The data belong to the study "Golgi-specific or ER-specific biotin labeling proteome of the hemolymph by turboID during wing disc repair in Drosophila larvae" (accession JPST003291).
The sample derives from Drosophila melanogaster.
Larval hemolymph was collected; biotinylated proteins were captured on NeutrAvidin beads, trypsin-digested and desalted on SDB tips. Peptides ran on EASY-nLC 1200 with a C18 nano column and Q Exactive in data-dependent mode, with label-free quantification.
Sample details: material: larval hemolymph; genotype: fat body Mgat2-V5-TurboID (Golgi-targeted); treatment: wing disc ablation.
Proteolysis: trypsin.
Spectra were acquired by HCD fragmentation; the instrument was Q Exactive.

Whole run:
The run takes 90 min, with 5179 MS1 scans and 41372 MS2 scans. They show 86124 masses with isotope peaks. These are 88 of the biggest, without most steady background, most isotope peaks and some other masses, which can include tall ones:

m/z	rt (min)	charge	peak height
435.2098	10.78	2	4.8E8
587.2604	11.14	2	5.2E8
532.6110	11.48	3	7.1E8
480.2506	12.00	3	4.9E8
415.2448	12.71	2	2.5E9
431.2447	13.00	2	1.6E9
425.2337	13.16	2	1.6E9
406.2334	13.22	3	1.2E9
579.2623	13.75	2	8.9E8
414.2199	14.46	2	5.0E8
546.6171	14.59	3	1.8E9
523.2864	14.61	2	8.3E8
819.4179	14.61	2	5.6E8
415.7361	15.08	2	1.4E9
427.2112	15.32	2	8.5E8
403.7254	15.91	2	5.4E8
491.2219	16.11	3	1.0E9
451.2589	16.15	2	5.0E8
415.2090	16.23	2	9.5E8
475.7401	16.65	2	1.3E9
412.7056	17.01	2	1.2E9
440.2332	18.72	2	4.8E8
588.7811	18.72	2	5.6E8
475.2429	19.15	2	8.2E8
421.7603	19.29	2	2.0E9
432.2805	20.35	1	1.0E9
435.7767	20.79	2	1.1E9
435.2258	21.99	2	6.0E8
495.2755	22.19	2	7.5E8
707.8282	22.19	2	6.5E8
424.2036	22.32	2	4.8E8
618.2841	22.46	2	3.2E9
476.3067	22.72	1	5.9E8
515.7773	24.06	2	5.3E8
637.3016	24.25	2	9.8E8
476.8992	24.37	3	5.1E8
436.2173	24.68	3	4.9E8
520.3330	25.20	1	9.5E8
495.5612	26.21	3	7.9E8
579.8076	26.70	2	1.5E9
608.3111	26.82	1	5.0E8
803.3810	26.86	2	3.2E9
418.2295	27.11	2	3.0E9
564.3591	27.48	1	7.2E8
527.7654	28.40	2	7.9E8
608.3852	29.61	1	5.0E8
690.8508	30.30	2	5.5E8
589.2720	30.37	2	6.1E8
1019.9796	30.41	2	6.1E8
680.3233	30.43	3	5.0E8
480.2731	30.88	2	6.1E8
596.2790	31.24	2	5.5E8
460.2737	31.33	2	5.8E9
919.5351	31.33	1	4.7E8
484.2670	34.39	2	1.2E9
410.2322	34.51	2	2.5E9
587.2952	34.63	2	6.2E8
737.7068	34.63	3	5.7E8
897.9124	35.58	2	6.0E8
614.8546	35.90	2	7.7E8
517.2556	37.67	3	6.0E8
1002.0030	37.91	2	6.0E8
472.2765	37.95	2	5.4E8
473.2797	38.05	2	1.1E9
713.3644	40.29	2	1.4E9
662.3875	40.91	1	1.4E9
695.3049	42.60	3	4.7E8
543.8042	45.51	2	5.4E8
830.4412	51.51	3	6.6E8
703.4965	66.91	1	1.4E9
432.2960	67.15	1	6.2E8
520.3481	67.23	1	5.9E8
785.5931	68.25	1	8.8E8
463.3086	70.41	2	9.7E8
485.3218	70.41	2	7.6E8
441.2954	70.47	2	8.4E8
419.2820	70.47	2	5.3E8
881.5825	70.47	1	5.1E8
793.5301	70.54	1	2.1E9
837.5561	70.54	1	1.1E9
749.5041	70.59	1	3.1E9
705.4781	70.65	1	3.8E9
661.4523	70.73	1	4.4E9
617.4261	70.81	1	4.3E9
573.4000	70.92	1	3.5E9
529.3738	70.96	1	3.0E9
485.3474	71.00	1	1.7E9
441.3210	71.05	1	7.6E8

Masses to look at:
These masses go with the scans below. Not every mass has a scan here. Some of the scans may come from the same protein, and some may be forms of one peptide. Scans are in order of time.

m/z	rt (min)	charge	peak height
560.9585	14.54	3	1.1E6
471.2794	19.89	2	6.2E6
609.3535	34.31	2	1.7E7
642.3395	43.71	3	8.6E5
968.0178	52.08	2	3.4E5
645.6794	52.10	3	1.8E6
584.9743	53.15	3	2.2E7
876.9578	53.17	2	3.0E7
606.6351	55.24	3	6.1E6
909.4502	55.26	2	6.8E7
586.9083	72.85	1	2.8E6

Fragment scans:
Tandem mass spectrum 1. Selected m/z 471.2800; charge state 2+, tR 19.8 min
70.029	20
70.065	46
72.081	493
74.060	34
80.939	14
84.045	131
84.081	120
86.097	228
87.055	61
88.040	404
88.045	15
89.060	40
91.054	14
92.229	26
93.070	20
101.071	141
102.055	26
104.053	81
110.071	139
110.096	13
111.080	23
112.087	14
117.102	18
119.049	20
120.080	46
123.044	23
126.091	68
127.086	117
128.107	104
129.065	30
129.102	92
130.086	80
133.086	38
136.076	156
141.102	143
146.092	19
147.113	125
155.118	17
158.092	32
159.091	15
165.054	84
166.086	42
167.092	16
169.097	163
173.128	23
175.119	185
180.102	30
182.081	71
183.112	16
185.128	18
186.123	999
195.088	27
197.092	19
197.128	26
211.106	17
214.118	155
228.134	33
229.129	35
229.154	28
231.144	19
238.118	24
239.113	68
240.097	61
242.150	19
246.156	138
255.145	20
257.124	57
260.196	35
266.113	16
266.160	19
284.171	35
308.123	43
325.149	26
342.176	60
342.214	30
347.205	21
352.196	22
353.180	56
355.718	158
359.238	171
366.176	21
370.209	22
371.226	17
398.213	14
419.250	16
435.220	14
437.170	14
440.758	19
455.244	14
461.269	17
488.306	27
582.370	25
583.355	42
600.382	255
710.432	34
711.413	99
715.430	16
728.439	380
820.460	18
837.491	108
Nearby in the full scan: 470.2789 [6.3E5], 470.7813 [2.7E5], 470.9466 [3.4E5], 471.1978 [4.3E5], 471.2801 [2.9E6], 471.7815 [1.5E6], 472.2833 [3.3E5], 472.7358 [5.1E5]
Fragment assignments: 175.119 (y1+), 246.156 (y2+), 359.238 (y3+), 600.382 (y5+), 728.439 (y6+), 214.118 (b2+), 342.176 (b3+), 158.092 (y1-NH3+), 229.129 (y2-NH3+), 342.214 (y3-NH3+), 583.355 (y5-NH3+), 711.413 (y6-NH3+), 197.092 (b2-NH3+), 325.149 (b3-NH3+), 87.055 (a1+), 186.123 (a2+), 185.128 (internal-LA), 228.134 (internal-VQ), 242.150 (internal-QI), 257.124 (internal-QQ), 370.209 (internal-QQI), 72.081 (immonium V), 84.045 (immonium Q-NH3), 86.097 (immonium L/I), 101.071 (immonium Q), 112.087 (immonium R-NH3)
Proposed peptide: NVQQILAR - 0.98
Source protein: Larval serum protein 1 gamma chain (Lsp1gamma, P11997)

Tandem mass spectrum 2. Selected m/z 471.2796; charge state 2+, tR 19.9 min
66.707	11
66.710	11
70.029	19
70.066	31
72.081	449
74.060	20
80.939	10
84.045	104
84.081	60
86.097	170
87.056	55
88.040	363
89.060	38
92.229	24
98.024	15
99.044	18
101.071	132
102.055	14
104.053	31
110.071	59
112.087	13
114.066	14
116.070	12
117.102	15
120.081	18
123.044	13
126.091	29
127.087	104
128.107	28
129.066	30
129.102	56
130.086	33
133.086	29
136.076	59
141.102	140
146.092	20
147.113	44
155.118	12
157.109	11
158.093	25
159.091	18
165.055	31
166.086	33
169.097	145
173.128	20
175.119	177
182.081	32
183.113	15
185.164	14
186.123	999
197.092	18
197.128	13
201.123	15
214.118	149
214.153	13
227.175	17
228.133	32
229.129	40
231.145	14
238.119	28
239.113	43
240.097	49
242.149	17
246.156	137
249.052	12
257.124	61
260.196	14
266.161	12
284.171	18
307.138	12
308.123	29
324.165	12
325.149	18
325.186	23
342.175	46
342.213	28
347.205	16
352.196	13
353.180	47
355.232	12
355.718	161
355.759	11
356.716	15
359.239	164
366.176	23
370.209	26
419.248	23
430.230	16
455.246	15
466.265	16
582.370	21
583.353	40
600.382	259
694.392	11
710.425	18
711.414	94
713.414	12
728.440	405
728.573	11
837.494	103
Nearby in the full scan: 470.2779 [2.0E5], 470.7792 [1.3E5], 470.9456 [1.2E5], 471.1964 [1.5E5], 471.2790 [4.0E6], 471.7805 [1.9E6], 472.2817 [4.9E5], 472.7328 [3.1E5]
The same precursor as scan 1 and at about the same time. The peaks in common include scan 1's b2+, b3+, y1+, y2+, y3+, y5+ and y6+.
Fragment assignments: 175.119 (y1+), 246.156 (y2+), 359.239 (y3+), 600.382 (y5+), 728.440 (y6+), 214.118 (b2+), 342.175 (b3+), 157.109 (y1-H2O+), 158.093 (y1-NH3+), 229.129 (y2-NH3+), 342.213 (y3-NH3+), 583.353 (y5-NH3+), 711.414 (y6-NH3+), 197.092 (b2-NH3+), 324.165 (b3-H2O+), 325.149 (b3-NH3+), 87.056 (a1+), 186.123 (a2+), 214.153 (internal-QI-CO), 227.175 (internal-IL), 228.133 (internal-VQ), 242.149 (internal-QI), 257.124 (internal-QQ), 355.232 (internal-QIL), 370.209 (internal-QQI), 72.081 (immonium V), 84.045 (immonium Q-NH3), 86.097 (immonium L/I), 101.071 (immonium Q), 112.087 (immonium R-NH3)
Proposed peptide: NVQQILAR - 0.98
Source protein: Larval serum protein 1 gamma chain (Lsp1gamma, P11997)

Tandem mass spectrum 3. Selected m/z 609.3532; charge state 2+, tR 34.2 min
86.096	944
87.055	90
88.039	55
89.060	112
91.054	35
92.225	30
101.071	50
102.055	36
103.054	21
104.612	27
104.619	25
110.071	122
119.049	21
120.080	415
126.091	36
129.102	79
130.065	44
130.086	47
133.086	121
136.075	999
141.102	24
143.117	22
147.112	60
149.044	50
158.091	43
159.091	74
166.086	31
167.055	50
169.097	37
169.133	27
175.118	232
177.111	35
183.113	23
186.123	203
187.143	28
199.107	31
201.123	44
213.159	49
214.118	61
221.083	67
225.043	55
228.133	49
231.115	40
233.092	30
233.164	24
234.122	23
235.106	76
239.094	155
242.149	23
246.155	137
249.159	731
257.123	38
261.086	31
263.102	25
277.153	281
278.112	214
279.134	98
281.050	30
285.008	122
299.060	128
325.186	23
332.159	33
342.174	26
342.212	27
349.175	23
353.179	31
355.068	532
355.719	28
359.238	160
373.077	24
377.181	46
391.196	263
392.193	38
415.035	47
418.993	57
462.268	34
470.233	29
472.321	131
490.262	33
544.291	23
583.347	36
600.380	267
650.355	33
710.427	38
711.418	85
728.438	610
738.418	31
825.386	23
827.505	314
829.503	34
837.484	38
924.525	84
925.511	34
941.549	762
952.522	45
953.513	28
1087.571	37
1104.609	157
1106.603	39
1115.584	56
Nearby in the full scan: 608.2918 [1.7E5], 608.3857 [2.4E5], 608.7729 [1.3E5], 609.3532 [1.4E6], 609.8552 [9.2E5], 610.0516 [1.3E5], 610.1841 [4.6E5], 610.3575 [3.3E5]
Relative to scan 1, this peptide measures about 276.15 Da heavier. Shared peaks include scan 1's y1+, y2+, y3+, y5+ and y6+. Moved by the same mass: that scan's b2+ to 490.262 (b4+ here).
Fragment assignments: 175.118 (y1+), 246.155 (y2+), 359.238 (y3+), 472.321 (y4+), 600.380 (y5+), 728.438 (y6+), 827.505 (y7+), 941.549 (y8+), 1104.609 (y9+), 277.153 (b2+), 391.196 (b3+), 490.262 (b4+), 158.091 (y1-NH3+), 342.212 (y3-NH3+), 711.418 (y6-NH3+), 924.525 (y8-NH3+), 544.291 (y9-NH3++), 249.159 (a2+), 462.268 (a4+), 186.123 (internal-NV-CO), 214.118 (internal-NV), 228.133 (internal-VQ), 242.149 (internal-QI), 257.123 (internal-QQ), 278.112 (internal-YN), 342.174 (internal-NVQ), 377.181 (internal-YNV), 470.233 (internal-NVQQ), 86.096 (immonium L/I), 87.055 (immonium N), 101.071 (immonium Q), 136.075 (immonium Y)
Proposed peptide: IYNVQQILAR - 0.99
Source protein: Larval serum protein 1 gamma chain (Lsp1gamma, P11997)

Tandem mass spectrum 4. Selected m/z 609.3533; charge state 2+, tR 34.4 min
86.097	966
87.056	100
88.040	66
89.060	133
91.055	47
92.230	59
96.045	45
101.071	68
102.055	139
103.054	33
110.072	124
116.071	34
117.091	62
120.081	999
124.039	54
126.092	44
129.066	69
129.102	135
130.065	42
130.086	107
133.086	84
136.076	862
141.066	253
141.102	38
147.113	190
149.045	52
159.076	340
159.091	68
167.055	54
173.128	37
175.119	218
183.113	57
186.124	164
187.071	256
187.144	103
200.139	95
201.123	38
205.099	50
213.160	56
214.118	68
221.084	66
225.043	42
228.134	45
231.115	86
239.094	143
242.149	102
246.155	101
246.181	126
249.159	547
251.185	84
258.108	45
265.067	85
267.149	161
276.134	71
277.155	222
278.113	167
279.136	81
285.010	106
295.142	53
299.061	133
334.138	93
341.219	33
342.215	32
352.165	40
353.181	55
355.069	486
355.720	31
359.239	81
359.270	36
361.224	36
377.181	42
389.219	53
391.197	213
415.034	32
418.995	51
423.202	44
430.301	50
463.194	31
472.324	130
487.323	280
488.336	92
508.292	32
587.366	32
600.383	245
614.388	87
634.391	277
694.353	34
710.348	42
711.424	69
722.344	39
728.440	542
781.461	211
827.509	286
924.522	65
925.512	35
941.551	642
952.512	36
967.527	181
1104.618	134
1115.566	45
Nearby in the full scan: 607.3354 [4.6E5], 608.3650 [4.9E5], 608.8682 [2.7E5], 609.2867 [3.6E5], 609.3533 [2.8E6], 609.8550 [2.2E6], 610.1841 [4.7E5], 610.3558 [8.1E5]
Same precursor as scan 3 and at about the same time. The peaks in common include scan 3's y2+, y3+, y4+, y5+, y6+, y7+, y8+ and y9+.
Fragment assignments: 175.119 (y1+), 246.155 (y2+), 359.239 (y3+), 472.324 (y4+), 600.383 (y5+), 728.440 (y6+), 827.509 (y7+), 941.551 (y8+), 1104.618 (y9+), 277.155 (b2+), 391.197 (b3+), 342.215 (y3-NH3+), 924.522 (y8-NH3+), 249.159 (a2+), 377.181 (internal-YNV), 86.097 (immonium L/I), 87.056 (immonium N), 101.071 (immonium Q), 136.076 (immonium Y)
Proposed peptide: IYNVQQILAR - 0.99
Source protein: Larval serum protein 1 gamma chain (Lsp1gamma, P11997)

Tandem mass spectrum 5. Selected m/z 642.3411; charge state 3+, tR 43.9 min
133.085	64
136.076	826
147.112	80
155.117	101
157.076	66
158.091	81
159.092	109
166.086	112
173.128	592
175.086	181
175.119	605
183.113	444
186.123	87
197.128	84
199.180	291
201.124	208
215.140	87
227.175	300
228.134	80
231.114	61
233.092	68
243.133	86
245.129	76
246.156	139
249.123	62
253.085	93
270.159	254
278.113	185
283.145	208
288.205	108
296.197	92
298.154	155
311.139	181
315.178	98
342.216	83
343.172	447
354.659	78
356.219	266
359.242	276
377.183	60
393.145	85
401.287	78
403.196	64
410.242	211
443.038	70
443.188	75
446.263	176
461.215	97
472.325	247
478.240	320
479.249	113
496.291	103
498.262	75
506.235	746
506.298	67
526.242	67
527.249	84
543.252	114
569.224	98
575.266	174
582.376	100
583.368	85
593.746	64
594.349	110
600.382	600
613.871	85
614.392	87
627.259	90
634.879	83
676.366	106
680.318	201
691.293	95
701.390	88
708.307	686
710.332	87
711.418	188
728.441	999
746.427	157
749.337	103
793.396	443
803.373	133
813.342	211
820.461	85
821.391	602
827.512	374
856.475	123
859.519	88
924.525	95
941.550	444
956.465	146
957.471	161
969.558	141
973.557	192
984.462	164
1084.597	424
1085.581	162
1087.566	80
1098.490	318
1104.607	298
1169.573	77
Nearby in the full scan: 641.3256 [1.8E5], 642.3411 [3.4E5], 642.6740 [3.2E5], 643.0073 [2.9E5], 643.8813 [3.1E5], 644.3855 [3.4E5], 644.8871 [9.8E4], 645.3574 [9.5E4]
Against scan 4, the neutral mass is about 707.31 Da heavier. The peaks in common include scan 4's y2+, y3+, y4+, y5+, y6+, y7+, y8+ and y9+. Shifted by that mass: that scan's b2+ to 984.462 (b7+ here), b3+ to 1098.490 (b8+ here).
Fragment assignments: 175.119 (y1+), 246.156 (y2+), 359.242 (y3+), 472.325 (y4+), 600.382 (y5+), 728.441 (y6+), 827.512 (y7+), 941.550 (y8+), 1104.607 (y9+), 343.172 (b3+), 506.235 (b4+), 708.307 (b5+), 354.659 (b5++), 821.391 (b6+), 984.462 (b7+), 1098.490 (b8+), 158.091 (y1-NH3+), 342.216 (y3-NH3+), 711.418 (y6-NH3+), 924.525 (y8-NH3+), 691.293 (b5-NH3+), 803.373 (b6-H2O+), 315.178 (a3+), 478.240 (a4+), 680.318 (a5+), 793.396 (a6+), 956.465 (a7+), 199.180 (internal-IL-CO), 227.175 (internal-IL), 228.134 (internal-VQ), 278.113 (internal-YN), 377.183 (internal-YNV), 136.076 (immonium Y), 159.092 (immonium W), 957.471 (a7+ 13C)
Proposed peptide: RGEYW[Oxidation]IYNVQQILAR - 0.90
Source protein: Larval serum protein 1 gamma chain (Lsp1gamma, P11997)

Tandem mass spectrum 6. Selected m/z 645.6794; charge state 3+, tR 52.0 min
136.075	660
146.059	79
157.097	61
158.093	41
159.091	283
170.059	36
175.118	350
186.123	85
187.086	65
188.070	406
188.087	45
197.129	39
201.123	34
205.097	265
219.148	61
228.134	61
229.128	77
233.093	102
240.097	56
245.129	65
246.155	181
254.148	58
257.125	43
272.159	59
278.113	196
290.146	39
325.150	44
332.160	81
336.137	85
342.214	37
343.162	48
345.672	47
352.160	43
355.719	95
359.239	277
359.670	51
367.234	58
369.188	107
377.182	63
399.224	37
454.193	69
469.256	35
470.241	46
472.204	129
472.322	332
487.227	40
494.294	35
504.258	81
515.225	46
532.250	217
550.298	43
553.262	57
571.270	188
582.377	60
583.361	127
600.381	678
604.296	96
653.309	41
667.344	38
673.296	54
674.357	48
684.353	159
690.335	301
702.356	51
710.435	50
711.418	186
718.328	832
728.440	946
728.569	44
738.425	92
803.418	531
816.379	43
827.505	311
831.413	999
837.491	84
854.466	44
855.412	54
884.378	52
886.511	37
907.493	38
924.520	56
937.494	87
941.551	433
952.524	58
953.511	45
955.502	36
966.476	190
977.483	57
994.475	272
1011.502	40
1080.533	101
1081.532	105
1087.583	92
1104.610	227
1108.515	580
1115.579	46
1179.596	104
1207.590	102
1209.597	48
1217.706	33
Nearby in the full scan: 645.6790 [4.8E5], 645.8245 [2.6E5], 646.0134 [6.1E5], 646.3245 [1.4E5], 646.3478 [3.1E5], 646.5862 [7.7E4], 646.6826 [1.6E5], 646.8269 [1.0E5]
Relative to scan 5, the neutral mass is about 10.01 Da heavier. The peaks in common include scan 5's y2+, y3+, y4+, y5+, y6+, y7+, y8+ and y9+. Moved by the same mass, divided by the ion's charge: that scan's b5+ to 718.328, b5++ to 359.670, b6+ to 831.413, b7+ to 994.475, b8+ to 1108.515.
Fragment assignments: 175.118 (y1+), 246.155 (y2+), 359.239 (y3+), 472.322 (y4+), 600.381 (y5+), 728.440 (y6+), 827.505 (y7+), 941.551 (y8+), 1104.610 (y9+), 1217.706 (y10+), 369.188 (b3+), 532.250 (b4+), 718.328 (b5+), 359.670 (b5++), 831.413 (b6+), 994.475 (b7+), 1108.515 (b8+), 1207.590 (b9+), 604.296 (b9++), 158.093 (y1-NH3+), 229.128 (y2-NH3+), 342.214 (y3-NH3+), 583.361 (y5-NH3+), 711.418 (y6-NH3+), 924.520 (y8-NH3+), 1087.583 (y9-NH3+), 352.160 (b3-NH3+), 515.225 (b4-NH3+), 504.258 (a4+), 690.335 (a5+), 803.418 (a6+), 966.476 (a7+), 1179.596 (a9+), 228.134 (internal-VQ), 257.125 (internal-QQ), 278.113 (internal-YN), 377.182 (internal-YNV), 136.075 (immonium Y), 159.091 (immonium W)
Proposed peptide: [Delta:H(2)C(2)]-RGEYWIYNVQQILAR - 0.85
Source protein: Larval serum protein 1 gamma chain (Lsp1gamma, P11997)

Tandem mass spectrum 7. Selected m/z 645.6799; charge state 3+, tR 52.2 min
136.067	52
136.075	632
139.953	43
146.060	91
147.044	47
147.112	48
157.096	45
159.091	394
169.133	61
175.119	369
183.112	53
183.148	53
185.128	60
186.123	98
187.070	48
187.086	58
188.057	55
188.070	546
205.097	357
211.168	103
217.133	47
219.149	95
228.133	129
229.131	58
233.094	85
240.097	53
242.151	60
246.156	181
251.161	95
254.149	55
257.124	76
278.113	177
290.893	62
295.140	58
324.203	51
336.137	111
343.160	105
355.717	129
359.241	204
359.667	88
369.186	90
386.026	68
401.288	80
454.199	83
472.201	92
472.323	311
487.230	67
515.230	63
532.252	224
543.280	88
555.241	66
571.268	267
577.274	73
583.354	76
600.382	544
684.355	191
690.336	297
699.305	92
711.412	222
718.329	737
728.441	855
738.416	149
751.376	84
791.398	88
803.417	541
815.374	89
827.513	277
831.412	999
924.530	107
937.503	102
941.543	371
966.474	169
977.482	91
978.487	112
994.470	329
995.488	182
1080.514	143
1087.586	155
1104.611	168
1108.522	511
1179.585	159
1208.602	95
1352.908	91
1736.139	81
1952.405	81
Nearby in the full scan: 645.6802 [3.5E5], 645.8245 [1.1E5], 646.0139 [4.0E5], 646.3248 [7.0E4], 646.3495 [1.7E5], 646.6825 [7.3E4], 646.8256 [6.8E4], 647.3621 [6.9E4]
The same precursor as scan 6 and at about the same time. The peaks in common include scan 6's y2+, y3+, y4+, y5+, y6+, y7+, y8+ and y9+.
Fragment assignments: 175.119 (y1+), 246.156 (y2+), 359.241 (y3+), 472.323 (y4+), 600.382 (y5+), 728.441 (y6+), 827.513 (y7+), 941.543 (y8+), 1104.611 (y9+), 369.186 (b3+), 532.252 (b4+), 718.329 (b5+), 359.667 (b5++), 831.412 (b6+), 994.470 (b7+), 1108.522 (b8+), 229.131 (y2-NH3+), 583.354 (y5-NH3+), 711.412 (y6-NH3+), 924.530 (y8-NH3+), 1087.586 (y9-NH3+), 515.230 (b4-NH3+), 690.336 (a5+), 803.417 (a6+), 185.128 (internal-LA), 187.070 (internal-GE), 228.133 (internal-VQ), 242.151 (internal-QI), 257.124 (internal-QQ), 278.113 (internal-YN), 577.274 (internal-WIYN), 136.075 (immonium Y), 159.091 (immonium W)
Proposed peptide: [Delta:H(2)C(2)]-RGEYWIYNVQQILAR - 0.80
Source protein: Larval serum protein 1 gamma chain (Lsp1gamma, P11997), if the peptide is right

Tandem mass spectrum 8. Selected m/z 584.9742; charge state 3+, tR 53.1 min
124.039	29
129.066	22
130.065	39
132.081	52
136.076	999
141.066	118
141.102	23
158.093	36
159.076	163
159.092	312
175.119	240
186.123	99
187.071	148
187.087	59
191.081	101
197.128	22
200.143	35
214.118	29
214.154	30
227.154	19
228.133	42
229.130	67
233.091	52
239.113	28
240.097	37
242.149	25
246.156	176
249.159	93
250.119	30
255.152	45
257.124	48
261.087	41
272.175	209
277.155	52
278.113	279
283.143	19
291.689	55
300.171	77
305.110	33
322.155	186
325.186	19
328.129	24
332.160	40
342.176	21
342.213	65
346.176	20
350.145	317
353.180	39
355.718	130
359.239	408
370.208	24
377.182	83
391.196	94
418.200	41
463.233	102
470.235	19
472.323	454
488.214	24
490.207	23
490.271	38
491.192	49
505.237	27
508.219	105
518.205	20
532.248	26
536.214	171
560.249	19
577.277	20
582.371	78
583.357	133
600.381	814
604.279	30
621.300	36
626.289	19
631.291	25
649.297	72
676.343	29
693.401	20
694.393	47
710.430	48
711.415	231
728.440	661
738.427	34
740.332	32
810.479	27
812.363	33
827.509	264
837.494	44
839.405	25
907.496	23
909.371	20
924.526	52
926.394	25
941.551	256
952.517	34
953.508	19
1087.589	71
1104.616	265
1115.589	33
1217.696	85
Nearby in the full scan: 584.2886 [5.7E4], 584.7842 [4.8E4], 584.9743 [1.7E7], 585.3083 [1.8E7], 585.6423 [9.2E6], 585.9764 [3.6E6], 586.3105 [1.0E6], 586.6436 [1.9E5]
Relative to scan 4, the neutral mass is about 535.21 Da heavier. Shared peaks include scan 4's y2+, y3+, y4+, y5+, y6+, y7+, y8+ and y9+. Moved by the same mass: scan 4's b2+ to 812.363 (b6+ here).
Fragment assignments: 175.119 (y1+), 246.156 (y2+), 359.239 (y3+), 472.323 (y4+), 600.381 (y5+), 728.440 (y6+), 827.509 (y7+), 941.551 (y8+), 1104.616 (y9+), 1217.696 (y10+), 187.071 (b2+), 536.214 (b4+), 649.297 (b5+), 812.363 (b6+), 158.093 (y1-NH3+), 229.130 (y2-NH3+), 342.213 (y3-NH3+), 583.357 (y5-NH3+), 711.415 (y6-NH3+), 810.479 (y7-NH3+), 924.526 (y8-NH3+), 1087.589 (y9-NH3+), 518.205 (b4-H2O+), 631.291 (b5-H2O+), 909.371 (b7-NH3+), 159.076 (a2+), 508.219 (a4+), 621.300 (a5+), 186.123 (internal-NV-CO), 214.118 (internal-NV), 214.154 (internal-QI-CO), 228.133 (internal-VQ), 242.149 (internal-QI), 249.159 (internal-IY-CO), 250.119 (internal-YN-CO), 257.124 (internal-QQ), 272.175 (internal-WI-CO), 277.155 (internal-IY), 278.113 (internal-YN), 300.171 (internal-WI), 342.176 (internal-NVQ), 370.208 (internal-QQI), 377.182 (internal-YNV), 391.196 (internal-IYN), 463.233 (internal-YWI), 470.235 (internal-NVQQ), 505.237 (internal-YNVQ), 577.277 (internal-WIYN), 136.076 (immonium Y), 159.092 (immonium W)
Proposed peptide: GEYWIYNVQQILAR - 0.99
Source protein: Larval serum protein 1 gamma chain (Lsp1gamma, P11997)

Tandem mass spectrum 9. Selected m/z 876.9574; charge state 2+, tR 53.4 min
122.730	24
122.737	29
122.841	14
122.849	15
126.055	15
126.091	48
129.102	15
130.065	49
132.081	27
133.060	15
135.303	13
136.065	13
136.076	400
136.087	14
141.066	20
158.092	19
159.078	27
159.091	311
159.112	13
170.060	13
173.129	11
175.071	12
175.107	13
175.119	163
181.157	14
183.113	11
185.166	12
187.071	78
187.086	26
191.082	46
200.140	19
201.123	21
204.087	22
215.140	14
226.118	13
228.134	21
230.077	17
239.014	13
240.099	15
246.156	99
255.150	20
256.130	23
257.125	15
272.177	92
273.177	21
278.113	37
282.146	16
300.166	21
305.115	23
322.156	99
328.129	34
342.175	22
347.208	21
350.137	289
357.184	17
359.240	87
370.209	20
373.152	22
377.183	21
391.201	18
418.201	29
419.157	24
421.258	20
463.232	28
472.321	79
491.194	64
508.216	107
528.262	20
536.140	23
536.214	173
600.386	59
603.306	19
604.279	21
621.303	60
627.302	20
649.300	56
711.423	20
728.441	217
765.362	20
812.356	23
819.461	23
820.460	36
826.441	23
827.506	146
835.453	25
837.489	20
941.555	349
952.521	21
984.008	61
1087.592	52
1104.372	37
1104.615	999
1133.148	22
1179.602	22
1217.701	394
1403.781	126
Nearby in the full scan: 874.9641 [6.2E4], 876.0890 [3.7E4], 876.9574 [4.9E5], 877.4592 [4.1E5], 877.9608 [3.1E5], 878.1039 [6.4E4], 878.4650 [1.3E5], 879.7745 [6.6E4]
Same neutral mass as scan 8, in a different charge state and at about the same time. The peaks in common include that scan's y3+, y4+, y5+, y6+, y7+, y8+, y9+ and y10+.
Fragment assignments: 175.119 (y1+), 246.156 (y2+), 359.240 (y3+), 472.321 (y4+), 600.386 (y5+), 728.441 (y6+), 827.506 (y7+), 941.555 (y8+), 1104.615 (y9+), 1217.701 (y10+), 1403.781 (y11+), 187.071 (b2+), 350.137 (b3+), 536.214 (b4+), 649.300 (b5+), 812.356 (b6+), 158.092 (y1-NH3+), 711.423 (y6-NH3+), 1087.592 (y9-NH3+), 159.078 (a2+), 508.216 (a4+), 621.303 (a5+), 200.140 (internal-VQ-CO), 228.134 (internal-VQ), 257.125 (internal-QQ), 278.113 (internal-YN), 342.175 (internal-NVQ), 370.209 (internal-QQI), 377.183 (internal-YNV), 391.201 (internal-IYN), 463.232 (internal-YWI), 136.076 (immonium Y), 159.091 (immonium W)
Proposed peptide: GEYWIYNVQQILAR - 0.99
Source protein: Larval serum protein 1 gamma chain (Lsp1gamma, P11997)

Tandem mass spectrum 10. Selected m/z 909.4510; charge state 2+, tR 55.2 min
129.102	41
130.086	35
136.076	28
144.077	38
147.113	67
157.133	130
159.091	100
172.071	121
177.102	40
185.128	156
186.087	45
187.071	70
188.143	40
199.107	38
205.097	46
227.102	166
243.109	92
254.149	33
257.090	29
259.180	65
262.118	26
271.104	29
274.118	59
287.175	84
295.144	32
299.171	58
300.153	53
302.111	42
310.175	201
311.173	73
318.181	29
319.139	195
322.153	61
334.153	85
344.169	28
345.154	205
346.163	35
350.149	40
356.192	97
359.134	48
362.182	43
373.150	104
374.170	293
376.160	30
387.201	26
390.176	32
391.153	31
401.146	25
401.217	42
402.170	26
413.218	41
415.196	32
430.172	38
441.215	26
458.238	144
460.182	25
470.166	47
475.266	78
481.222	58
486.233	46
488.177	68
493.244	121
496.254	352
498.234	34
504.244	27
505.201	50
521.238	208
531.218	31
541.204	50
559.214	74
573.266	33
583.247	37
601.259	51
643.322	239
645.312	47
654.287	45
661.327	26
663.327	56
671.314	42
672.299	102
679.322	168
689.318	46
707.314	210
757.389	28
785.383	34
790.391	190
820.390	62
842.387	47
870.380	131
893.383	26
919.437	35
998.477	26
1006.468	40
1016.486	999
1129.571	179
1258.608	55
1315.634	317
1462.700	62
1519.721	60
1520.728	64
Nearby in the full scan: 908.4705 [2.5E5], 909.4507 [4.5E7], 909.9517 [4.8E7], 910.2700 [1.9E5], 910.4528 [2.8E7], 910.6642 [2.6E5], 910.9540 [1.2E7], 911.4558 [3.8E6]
Fragment assignments: 147.113 (y1+), 310.175 (y2+), 496.254 (y3+), 643.322 (y4+), 790.391 (y5+), 919.437 (y6+), 1016.486 (y7+), 1129.571 (y8+), 1258.608 (y9+), 1315.634 (y10+), 1462.700 (y11+), 1519.721 (y12+), 185.128 (b2+), 299.171 (b3+), 356.192 (b4+), 689.318 (b7+), 129.102 (y1-H2O+), 130.086 (y1-NH3+), 998.477 (y7-H2O+), 486.233 (b5-NH3+), 671.314 (b7-H2O+), 672.299 (b7-NH3+), 785.383 (b8-NH3+), 157.133 (a2+), 661.327 (a7+), 144.077 (internal-NG-CO), 172.071 (internal-NG), 177.102 (internal-GF-CO), 186.087 (internal-AN), 187.071 (internal-GE), 199.107 (internal-PE-CO), 205.097 (internal-GF), 227.102 (internal-PE), 243.109 (internal-ANG), 262.118 (internal-GFG), 295.144 (internal-FF), 300.153 (internal-GEI), 319.139 (internal-NGF), 322.153 (internal-WY-CO), 334.153 (internal-FW), 350.149 (internal-WY), 374.170 (internal-PEF), 376.160 (internal-NGFG), 390.176 (internal-ANGF), 481.222 (internal-FFW), 521.238 (internal-PEFF), 707.314 (internal-PEFFW), 870.380 (internal-PEFFWY), 136.076 (immonium Y), 159.091 (immonium W), 1520.728 (y12+ 13C)
Proposed peptide: LANGFGEIPEFFWYK - 0.99
Source protein: Larval serum protein 1 gamma chain (Lsp1gamma, P11997)

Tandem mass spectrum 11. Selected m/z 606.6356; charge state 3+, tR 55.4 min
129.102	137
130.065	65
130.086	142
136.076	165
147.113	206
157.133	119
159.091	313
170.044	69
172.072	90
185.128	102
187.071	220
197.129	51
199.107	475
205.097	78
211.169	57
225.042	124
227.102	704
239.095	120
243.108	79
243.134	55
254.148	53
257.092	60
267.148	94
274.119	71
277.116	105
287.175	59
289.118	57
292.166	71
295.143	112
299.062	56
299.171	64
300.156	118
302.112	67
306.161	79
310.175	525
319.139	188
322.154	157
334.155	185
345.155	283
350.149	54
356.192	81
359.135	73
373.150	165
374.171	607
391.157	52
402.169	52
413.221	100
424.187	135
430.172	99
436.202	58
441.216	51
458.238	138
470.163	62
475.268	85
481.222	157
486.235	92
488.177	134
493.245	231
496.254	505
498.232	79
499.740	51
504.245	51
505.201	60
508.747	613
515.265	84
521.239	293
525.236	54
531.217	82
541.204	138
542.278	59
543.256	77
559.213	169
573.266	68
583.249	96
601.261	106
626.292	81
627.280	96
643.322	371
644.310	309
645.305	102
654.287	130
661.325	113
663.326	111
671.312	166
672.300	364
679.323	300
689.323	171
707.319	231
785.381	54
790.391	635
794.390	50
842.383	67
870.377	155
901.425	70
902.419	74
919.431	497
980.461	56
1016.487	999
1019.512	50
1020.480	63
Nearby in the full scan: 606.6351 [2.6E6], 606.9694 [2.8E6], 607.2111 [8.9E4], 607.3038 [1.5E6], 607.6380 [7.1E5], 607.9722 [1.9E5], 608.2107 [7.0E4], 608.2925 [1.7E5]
Same neutral mass as scan 10, in a different charge state and at about the same time. Shared peaks include that scan's b7+, y1+, y2+, y3+, y4+, y5+, y6+ and y7+.
Fragment assignments: 147.113 (y1+), 310.175 (y2+), 496.254 (y3+), 643.322 (y4+), 790.391 (y5+), 919.431 (y6+), 1016.487 (y7+), 508.747 (y7++), 185.128 (b2+), 299.171 (b3+), 356.192 (b4+), 689.323 (b7+), 129.102 (y1-H2O+), 130.086 (y1-NH3+), 292.166 (y2-H2O+), 626.292 (y4-NH3+), 901.425 (y6-H2O+), 499.740 (y7-H2O++), 486.235 (b5-NH3+), 543.256 (b6-NH3+), 671.312 (b7-H2O+), 672.300 (b7-NH3+), 785.381 (b8-NH3+), 157.133 (a2+), 661.325 (a7+), 172.072 (internal-NG), 187.071 (internal-GE), 199.107 (internal-PE-CO), 205.097 (internal-GF), 227.102 (internal-PE), 243.108 (internal-ANG), 243.134 (internal-EI), 267.148 (internal-FF-CO), 277.116 (internal-EF), 295.143 (internal-FF), 300.156 (internal-GEI), 306.161 (internal-FW-CO), 319.139 (internal-NGF), 322.154 (internal-WY-CO), 334.155 (internal-FW), 350.149 (internal-WY), 374.171 (internal-PEF), 391.157 (internal-GFGE), 424.187 (internal-EFF), 481.222 (internal-FFW), 521.239 (internal-PEFF), 707.319 (internal-PEFFW), 870.377 (internal-PEFFWY), 136.076 (immonium Y), 159.091 (immonium W)
Proposed peptide: LANGFGEIPEFFWYK - 0.99
Source protein: Larval serum protein 1 gamma chain (Lsp1gamma, P11997)

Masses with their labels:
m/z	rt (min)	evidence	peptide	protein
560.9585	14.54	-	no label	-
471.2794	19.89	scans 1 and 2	NVQQILAR	Lsp1gamma
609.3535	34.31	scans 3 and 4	IYNVQQILAR	Lsp1gamma
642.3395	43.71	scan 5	RGEYW[Oxidation]IYNVQQILAR	Lsp1gamma
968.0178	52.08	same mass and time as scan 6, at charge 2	[Delta:H(2)C(2)]-RGEYWIYNVQQILAR	Lsp1gamma
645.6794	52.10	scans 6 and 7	[Delta:H(2)C(2)]-RGEYWIYNVQQILAR	Lsp1gamma
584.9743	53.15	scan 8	GEYWIYNVQQILAR	Lsp1gamma
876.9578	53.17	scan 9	GEYWIYNVQQILAR	Lsp1gamma
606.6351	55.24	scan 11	LANGFGEIPEFFWYK	Lsp1gamma
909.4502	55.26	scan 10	LANGFGEIPEFFWYK	Lsp1gamma
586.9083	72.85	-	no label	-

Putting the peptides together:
- Scans 1, 2, 3, 4, 5, 6, 8, 9, 10 and 11: 5 peptides of Larval serum protein 1 gamma chain (Lsp1gamma, P11997). These scans cover residues 317-331 and 337-351 of its 772 residues. Scan 7 may belong here too.